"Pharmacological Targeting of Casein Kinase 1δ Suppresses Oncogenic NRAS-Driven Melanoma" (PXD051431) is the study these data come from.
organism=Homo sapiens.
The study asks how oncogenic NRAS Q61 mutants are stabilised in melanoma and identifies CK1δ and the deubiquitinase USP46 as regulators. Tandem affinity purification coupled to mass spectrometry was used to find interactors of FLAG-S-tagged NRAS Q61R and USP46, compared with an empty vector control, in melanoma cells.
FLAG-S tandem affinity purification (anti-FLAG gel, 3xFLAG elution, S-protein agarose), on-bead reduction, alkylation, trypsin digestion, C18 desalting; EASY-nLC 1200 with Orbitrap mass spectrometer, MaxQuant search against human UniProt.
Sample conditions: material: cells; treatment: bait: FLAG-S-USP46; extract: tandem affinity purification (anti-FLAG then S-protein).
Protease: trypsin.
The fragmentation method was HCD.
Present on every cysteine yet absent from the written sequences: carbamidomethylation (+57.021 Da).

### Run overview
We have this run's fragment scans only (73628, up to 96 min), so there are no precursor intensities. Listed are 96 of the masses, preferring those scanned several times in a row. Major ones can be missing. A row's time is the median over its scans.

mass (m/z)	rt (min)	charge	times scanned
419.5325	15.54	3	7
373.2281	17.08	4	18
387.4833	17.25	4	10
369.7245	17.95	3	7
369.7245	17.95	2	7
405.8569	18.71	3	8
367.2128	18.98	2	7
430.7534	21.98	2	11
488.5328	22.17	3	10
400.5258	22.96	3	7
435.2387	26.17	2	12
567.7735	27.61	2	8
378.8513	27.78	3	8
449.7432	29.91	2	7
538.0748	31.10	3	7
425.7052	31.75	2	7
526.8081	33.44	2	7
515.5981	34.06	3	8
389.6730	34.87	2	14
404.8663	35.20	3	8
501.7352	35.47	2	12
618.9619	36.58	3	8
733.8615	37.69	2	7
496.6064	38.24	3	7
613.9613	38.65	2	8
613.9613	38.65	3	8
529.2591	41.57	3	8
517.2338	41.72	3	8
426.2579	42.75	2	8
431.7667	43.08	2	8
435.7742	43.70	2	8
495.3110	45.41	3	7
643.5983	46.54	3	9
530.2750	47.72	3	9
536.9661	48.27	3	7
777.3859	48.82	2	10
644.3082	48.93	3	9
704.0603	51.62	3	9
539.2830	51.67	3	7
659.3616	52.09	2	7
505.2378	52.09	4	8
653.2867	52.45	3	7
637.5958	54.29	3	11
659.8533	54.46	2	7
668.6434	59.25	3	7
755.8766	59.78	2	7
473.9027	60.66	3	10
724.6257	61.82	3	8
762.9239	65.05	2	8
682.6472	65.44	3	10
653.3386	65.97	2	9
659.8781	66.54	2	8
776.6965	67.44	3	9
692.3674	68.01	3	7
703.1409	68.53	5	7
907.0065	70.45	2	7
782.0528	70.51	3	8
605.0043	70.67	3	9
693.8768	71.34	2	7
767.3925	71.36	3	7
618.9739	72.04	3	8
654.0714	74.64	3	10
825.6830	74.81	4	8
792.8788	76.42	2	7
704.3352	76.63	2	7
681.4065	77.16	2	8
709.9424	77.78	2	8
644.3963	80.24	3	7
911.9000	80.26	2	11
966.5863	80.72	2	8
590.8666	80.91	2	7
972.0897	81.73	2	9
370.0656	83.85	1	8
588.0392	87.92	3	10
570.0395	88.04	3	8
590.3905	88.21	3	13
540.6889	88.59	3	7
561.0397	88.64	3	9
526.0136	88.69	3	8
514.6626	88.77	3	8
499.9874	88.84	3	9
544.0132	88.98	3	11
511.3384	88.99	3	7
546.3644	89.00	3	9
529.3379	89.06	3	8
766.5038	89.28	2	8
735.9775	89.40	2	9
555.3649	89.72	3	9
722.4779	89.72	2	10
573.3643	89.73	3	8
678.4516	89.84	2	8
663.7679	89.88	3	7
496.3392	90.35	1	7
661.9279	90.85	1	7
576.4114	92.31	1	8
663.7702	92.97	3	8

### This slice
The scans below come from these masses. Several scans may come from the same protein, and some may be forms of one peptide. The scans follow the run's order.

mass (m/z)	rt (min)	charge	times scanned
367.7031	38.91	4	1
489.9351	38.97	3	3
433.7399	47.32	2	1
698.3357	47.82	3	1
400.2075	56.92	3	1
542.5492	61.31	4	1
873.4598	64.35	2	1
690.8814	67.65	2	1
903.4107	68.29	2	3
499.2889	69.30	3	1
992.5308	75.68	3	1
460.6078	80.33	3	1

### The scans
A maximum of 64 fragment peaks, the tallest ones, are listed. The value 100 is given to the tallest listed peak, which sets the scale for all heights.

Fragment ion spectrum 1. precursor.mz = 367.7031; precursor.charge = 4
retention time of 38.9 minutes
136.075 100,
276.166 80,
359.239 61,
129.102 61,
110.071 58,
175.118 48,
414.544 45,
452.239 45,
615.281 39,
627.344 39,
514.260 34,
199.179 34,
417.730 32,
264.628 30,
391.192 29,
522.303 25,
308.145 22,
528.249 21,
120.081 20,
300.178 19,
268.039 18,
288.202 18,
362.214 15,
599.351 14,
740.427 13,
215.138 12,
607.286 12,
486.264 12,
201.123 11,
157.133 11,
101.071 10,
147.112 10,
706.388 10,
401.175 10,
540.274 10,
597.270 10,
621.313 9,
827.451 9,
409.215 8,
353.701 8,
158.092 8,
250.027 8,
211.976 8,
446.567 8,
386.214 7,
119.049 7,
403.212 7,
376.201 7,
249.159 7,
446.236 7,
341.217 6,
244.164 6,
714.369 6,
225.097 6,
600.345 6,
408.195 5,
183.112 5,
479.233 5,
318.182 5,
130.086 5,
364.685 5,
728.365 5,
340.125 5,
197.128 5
Fragment matches:
110.071	Imm-H
158.092	y1-NH3
175.118	y1
183.112	internal IS-H2O
199.179	a2
201.123	internal IS
225.097	internal SH
264.628	y4(2+)
276.166	y2
308.145	y5(2+)
340.125	internal SHD
364.685	y6(2+)
376.201	y9(3+)
391.192	y3
401.175	internal DRE
414.544	y10(3+)
452.239	y11(3+)
514.260	internal IDRE
528.249	y4
597.270	y5-H2O
599.351	a5
615.281	y5
621.313	y10(2+)
627.344	b5
728.365	y6
740.427	b6
Peptide candidates:
* LIDREIISHDTR (0.99)

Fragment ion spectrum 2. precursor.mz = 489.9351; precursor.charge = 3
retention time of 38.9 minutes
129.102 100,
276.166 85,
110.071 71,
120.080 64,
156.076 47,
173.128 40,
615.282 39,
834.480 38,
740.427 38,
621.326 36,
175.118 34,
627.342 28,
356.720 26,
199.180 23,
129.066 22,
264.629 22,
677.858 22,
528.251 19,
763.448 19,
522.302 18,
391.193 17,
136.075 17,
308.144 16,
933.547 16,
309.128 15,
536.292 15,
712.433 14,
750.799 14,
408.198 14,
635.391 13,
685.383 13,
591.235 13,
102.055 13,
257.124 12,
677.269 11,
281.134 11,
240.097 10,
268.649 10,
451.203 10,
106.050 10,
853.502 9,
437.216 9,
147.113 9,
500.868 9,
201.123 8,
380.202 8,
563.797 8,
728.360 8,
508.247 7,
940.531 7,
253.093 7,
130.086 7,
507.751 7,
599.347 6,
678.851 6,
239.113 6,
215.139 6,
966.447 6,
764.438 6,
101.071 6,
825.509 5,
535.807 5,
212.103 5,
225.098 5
The same neutral mass as scan 1, at another charge and at about the same time. Recurring here: scan 1's y1, y2, y3, y4, y4(2+), y5, y5(2+) and y6.
Fragment matches:
102.055	Imm-E
110.071	Imm-H
175.118	y1
199.180	a2
264.629	y4(2+)
276.166	y2
308.144	y5(2+)
391.193	y3
528.251	y4
563.797	y9(2+)
599.347	a5
615.282	y5
627.342	b5
677.858	y11(2+)
712.433	a6
728.360	y6
740.427	b6
853.502	b7
940.531	b8
Peptide candidates:
* LIDREIISHDTR (0.99)
Likely interfering peptide: VKGGGHVAQIYAIR, charge 3, m/z 490.28; its peaks: y4 522.302, b6 536.292, y6 763.448, y7 834.480, y8 933.547

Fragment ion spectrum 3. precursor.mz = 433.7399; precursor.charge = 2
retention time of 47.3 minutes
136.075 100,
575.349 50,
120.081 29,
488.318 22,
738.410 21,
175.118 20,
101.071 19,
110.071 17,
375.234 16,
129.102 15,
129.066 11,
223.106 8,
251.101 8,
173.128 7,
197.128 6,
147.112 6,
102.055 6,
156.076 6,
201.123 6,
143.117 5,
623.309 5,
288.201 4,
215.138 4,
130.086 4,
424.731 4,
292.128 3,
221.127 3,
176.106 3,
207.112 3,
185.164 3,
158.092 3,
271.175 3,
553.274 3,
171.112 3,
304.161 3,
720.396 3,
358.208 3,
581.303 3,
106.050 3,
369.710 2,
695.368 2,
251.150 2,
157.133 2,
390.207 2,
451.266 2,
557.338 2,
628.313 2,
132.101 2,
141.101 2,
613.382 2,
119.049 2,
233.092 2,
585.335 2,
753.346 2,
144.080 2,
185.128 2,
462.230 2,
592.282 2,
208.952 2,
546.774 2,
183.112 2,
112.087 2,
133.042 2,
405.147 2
Fragment matches:
101.071	a2
112.087	Imm-R-NH3
129.066	b2
136.075	Imm-Y
158.092	y1-NH3
173.128	internal SL-CO
175.118	y1
183.112	internal SL-H2O
201.123	internal SL
223.106	internal YS-CO
233.092	internal YS-H2O
251.101	internal YS
271.175	y2-NH3
288.201	y2
292.128	b3
358.208	y3-NH3
369.710	y6(2+)
375.234	y3
424.731	p-H2O(2+)
488.318	y4
557.338	y5-H2O
575.349	y5
720.396	y6-H2O
738.410	y6
Peptide candidates:
* GAYSLSIR (0.99)

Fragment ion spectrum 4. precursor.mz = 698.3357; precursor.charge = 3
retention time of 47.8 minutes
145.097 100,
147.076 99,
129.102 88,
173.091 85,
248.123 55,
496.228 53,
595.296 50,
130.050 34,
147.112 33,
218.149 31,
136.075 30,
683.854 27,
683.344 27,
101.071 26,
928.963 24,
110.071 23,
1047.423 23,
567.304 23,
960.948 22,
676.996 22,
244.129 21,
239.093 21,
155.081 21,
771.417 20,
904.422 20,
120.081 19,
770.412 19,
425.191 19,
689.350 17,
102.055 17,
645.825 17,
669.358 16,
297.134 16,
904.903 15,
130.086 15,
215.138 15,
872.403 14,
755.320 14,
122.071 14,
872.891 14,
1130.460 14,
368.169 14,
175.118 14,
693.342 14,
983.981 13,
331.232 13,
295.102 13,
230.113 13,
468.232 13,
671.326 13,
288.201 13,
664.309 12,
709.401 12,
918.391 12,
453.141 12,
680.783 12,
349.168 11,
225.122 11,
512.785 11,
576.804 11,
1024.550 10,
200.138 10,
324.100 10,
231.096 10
Fragment matches:
102.055	Imm-E
110.071	Imm-H
129.102	y1-H2O
130.086	y1-NH3
145.097	a2
147.112	y1
155.081	b2-H2O
173.091	b2
200.138	y2-H2O
218.149	y2
331.232	y3
669.358	y6
676.996	p-CH4SO(3+)
770.412	y7
771.417	b7
960.948	y16(2+)
Peptide candidates:
* TALDKIEEM(+15.99)EM(+15.99)TNSHLAK (0.90)

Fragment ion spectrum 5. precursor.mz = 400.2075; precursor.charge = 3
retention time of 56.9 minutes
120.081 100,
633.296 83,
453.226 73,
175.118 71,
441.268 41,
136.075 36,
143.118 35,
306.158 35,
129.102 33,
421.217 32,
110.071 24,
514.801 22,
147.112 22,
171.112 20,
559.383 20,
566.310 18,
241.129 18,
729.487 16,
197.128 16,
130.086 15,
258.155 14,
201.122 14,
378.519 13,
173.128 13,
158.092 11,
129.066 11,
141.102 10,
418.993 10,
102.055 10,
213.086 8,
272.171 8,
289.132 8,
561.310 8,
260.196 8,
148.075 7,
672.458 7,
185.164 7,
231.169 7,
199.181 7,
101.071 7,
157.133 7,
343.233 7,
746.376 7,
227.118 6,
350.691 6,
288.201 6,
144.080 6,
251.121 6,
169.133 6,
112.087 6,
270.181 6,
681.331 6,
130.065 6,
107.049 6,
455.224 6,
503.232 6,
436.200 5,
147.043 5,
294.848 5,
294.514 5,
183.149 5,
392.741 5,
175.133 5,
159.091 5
Fragment matches:
112.087	Imm-R-NH3
120.081	Imm-F
136.075	Imm-Y
158.092	y1-NH3
175.118	y1
213.086	internal PD
227.118	y3(2+)
241.129	b2-NH3
258.155	b2
289.132	y2-NH3
306.158	y2
421.217	b3
436.200	y3-NH3
453.226	y3
566.310	y4
633.296	b5
681.331	y5
746.376	b6
Peptide candidates:
* TRYPDIFMR (0.99)

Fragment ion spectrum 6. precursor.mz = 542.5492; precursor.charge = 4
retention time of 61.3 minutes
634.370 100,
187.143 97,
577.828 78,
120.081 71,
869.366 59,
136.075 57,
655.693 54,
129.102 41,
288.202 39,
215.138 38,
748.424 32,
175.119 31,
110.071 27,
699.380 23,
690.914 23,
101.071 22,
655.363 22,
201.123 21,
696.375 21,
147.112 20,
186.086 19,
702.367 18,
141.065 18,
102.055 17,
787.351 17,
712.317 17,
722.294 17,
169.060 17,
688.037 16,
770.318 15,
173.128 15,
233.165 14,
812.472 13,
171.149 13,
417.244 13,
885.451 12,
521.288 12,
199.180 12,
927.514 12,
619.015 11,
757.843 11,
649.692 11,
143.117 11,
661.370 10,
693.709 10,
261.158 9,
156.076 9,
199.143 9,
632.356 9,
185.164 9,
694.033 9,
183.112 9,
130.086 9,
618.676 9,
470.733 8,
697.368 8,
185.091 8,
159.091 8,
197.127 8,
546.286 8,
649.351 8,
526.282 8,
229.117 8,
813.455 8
Fragment matches:
101.071	Imm-Q
102.055	Imm-E
169.060	b2-NH3
175.119	y1
186.086	b2
288.202	y2
417.244	y3
521.288	y8(2+)
546.286	y4
577.828	y9(2+)
618.676	y15(3+)
619.015	y15(3+) 13C
634.370	y10(2+)
661.370	y16(3+)
690.914	y11(2+)
699.380	y17(3+)
748.424	y12(2+)
787.351	b7
812.472	y13(2+)
927.514	y15(2+)
Peptide candidates:
* ANQTEKDILLRPELEELR (0.99)

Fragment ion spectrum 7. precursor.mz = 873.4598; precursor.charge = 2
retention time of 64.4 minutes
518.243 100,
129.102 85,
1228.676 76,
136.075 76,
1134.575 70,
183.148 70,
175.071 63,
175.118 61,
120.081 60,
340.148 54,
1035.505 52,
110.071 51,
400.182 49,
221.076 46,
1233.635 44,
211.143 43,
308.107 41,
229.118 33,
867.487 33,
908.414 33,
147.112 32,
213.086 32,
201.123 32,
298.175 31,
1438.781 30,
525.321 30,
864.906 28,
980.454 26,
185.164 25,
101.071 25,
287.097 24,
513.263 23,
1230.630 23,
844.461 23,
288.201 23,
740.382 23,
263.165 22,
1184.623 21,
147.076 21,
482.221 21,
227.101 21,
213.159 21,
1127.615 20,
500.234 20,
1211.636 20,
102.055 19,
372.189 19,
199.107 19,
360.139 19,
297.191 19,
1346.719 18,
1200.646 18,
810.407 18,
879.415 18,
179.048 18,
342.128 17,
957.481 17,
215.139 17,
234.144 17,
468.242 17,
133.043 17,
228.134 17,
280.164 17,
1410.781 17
Fragment matches:
136.075	Imm-Y
201.123	a2
221.076	y2
229.118	b2
280.164	internal PIS-H2O
287.097	internal DGN
298.175	internal PIS
308.107	y3
372.189	a4
400.182	b4
500.234	y5-H2O
513.263	b5
518.243	y5
879.415	y8
1035.505	y9
1127.615	b10
1134.575	y10
1211.636	b11-NH3
1228.676	b11
1233.635	y11
1346.719	y12
1438.781	b13
Peptide candidates:
* IDGNLVVRPYTPISSD (0.99)

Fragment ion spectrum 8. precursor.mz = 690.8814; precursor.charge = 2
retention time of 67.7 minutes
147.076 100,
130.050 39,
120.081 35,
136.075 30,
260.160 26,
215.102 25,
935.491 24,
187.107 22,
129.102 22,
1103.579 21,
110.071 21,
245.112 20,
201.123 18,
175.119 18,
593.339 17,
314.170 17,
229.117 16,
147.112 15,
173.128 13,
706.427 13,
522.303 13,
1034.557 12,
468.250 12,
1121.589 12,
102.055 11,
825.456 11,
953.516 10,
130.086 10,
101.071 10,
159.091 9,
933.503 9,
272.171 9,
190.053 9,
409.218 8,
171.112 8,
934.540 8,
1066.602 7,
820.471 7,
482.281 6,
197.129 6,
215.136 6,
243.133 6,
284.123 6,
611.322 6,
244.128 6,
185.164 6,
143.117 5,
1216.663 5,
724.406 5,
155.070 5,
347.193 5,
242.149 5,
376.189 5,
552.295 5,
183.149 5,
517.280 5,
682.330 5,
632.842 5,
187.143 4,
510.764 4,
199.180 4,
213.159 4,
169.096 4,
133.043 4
Fragment matches:
101.071	Imm-Q
110.071	Imm-H
130.050	y1-NH3
147.076	y1
169.096	internal VS-H2O
173.128	a2
187.107	internal VS
201.123	b2
215.102	internal DV
242.149	y2-H2O
243.133	y2-NH3
260.160	y2
347.193	y3
409.218	b4
468.250	b9(2+)
522.303	b5
552.295	b11-H2O(2+)
593.339	b6
706.427	b7
820.471	b8
935.491	b9
1034.557	b10
1103.579	b11-H2O
1121.589	b11
1216.663	b12-H2O
Peptide candidates:
* SLAHLALNDVSLQ (0.99)

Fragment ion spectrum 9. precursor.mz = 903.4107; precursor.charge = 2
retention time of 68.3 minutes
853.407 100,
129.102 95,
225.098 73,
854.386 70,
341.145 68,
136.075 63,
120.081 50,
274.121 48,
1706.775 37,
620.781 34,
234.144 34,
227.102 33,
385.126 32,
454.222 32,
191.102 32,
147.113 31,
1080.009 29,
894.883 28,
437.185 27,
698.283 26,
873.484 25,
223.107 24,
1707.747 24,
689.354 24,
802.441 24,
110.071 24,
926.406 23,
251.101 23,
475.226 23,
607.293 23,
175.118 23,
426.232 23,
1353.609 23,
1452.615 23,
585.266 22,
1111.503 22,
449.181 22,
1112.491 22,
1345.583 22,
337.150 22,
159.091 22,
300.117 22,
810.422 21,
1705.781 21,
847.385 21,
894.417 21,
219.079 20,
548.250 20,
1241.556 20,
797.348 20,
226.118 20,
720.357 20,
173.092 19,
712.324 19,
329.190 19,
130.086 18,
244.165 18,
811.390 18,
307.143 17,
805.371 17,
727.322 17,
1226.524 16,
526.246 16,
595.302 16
Fragment matches:
129.102	y1-H2O
130.086	y1-NH3
136.075	Imm-Y
147.113	y1
159.091	Imm-W
234.144	y2
337.150	b3-NH3
526.246	y4
548.250	y8-NH3(2+)
712.324	y5
811.390	y6
894.417	p-H2O(2+)
894.883	p-NH3(2+)
926.406	y7
1112.491	y8
1226.524	y9
1452.615	y11
Peptide candidates:
* (-17.03)-QNKPENWDVWYESK (0.99)

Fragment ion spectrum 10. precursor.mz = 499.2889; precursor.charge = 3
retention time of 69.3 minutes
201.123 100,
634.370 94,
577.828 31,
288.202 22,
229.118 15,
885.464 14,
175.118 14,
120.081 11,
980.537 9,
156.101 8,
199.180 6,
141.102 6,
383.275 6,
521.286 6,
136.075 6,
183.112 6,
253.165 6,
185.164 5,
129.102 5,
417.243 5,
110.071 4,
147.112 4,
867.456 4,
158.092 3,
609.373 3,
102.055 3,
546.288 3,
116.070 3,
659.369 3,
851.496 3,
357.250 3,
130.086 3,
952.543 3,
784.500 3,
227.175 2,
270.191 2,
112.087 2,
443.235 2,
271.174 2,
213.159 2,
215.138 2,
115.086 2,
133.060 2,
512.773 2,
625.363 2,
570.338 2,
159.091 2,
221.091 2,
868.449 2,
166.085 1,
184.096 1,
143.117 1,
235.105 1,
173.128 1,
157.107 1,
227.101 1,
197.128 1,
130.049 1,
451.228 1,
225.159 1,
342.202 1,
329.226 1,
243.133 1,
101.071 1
Compared with scan 6, the neutral mass is about 671.32 Da lighter. Recurring here: scan 6's y1, y2, y3, y4, y8(2+), y9(2+) and y10(2+).
Fragment matches:
102.055	Imm-E
112.087	Imm-R-NH3
157.107	y1-H2O
158.092	y1-NH3
175.118	y1
199.180	internal IL-CO
201.123	a2
215.138	internal EL-CO
227.101	internal PE
227.175	internal IL
229.118	b2
243.133	internal EL
270.191	y2-H2O
271.174	y2-NH3
288.202	y2
342.202	b3
383.275	internal LLR
417.243	y3
443.235	y7(2+)
512.773	y8-NH3(2+)
521.286	y8(2+)
546.288	y4
577.828	y9(2+)
625.363	y10-H2O(2+)
634.370	y10(2+)
659.369	y5
867.456	y7-H2O
885.464	y7
Peptide candidates:
* DILLRPELEELR (0.99)

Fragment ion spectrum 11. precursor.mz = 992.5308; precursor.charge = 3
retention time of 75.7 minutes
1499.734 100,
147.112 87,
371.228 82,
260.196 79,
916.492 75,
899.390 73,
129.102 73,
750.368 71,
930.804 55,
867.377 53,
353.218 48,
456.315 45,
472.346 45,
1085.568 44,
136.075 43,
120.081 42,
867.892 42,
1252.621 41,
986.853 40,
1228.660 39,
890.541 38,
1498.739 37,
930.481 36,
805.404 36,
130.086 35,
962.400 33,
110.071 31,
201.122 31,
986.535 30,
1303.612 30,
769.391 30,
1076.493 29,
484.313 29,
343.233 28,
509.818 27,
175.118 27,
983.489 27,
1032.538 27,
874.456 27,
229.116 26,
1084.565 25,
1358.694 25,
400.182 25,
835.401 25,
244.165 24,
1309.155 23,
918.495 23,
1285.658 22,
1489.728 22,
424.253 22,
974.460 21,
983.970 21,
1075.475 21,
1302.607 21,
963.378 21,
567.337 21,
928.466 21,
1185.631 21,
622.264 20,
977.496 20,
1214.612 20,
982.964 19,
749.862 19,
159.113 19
Compared with scan 7, the neutral mass is about 1229.67 Da heavier. Recurring here: that scan's b2, b4 and b11.
Fragment matches:
120.081	Imm-F
129.102	y1-H2O
130.086	y1-NH3
136.075	Imm-Y
147.112	y1
201.122	a2
229.116	b2
260.196	y2
400.182	b4
472.346	y4
509.818	y9(2+)
567.337	y10(2+)
769.391	y14(2+)
874.456	y16(2+)
890.541	y8
916.492	y25(3+)
986.535	p-H2O(3+)
986.853	p-NH3(3+)
1228.660	b11
1252.621	b23(2+)
1309.155	b24(2+)
1358.694	b25(2+)
Peptide candidates:
* IDGNLVVRPYTPISSDDDKGFVDLVIK (0.90)

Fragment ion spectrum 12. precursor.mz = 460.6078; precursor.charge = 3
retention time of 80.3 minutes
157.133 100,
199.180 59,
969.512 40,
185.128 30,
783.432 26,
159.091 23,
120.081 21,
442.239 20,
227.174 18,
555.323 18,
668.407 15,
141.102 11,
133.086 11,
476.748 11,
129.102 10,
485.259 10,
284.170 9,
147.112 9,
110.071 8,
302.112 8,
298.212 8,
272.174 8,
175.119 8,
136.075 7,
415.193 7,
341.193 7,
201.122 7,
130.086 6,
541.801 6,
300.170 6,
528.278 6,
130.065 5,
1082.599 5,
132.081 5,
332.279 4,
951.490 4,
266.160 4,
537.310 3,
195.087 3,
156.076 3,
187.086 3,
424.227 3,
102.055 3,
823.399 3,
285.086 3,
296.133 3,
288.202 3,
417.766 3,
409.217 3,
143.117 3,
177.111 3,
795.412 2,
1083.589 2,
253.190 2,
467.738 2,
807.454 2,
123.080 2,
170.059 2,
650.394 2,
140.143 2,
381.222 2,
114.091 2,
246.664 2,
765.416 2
Fragment matches:
110.071	Imm-H
129.102	y1-H2O
130.086	y1-NH3
147.112	y1
157.133	a2
159.091	Imm-W
185.128	b2
195.087	internal GH
199.180	internal II-CO
227.174	internal II
266.160	y2-H2O
272.174	internal IW-CO
284.170	y2
296.133	internal TGH
298.212	b3
300.170	internal IW
302.112	internal WD
341.193	y3
409.217	internal LTGH
415.193	internal IWD
424.227	y4-H2O
442.239	y4
476.748	y8-NH3(2+)
485.259	y8(2+)
528.278	internal IIWD
537.310	y5-H2O
541.801	y9(2+)
555.323	y5
650.394	y6-H2O
668.407	y6
765.416	y7-H2O
783.432	y7
969.512	y8
1082.599	y9
Peptide candidates:
* AIIIWDILTGHK (0.99)

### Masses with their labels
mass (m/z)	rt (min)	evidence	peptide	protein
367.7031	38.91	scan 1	LIDREIISHDTR	CYB5R3
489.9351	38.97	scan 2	LIDREIISHDTR	CYB5R3
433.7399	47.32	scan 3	GAYSLSIR	YES1 (or a close relative)
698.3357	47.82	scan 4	TALDKIEEM(+15.99)EM(+15.99)TNSHLAK	LRRFIP2
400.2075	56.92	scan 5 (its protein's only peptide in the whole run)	TRYPDIFMR	OTX2 (or a close relative) (rests on one peptide)
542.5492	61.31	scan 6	ANQTEKDILLRPELEELR	CYB5R3
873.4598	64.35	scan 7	IDGNLVVRPYTPISSD	CYB5R3
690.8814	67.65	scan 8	SLAHLALNDVSLQ	SCRIB
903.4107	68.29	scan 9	(-17.03)-QNKPENWDVWYESK	DIPK2A
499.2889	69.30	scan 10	DILLRPELEELR	CYB5R3
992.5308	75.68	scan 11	IDGNLVVRPYTPISSDDDKGFVDLVIK	CYB5R3
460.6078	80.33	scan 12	AIIIWDILTGHK	EIF3B

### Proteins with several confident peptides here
- Scans 1, 2, 6, 7, 10 and 11: 5 peptides of NADH-cytochrome b5 reductase 3 (CYB5R3, P00387). These scans cover residues 47-58, 85-111 and 209-226 of its 301 residues.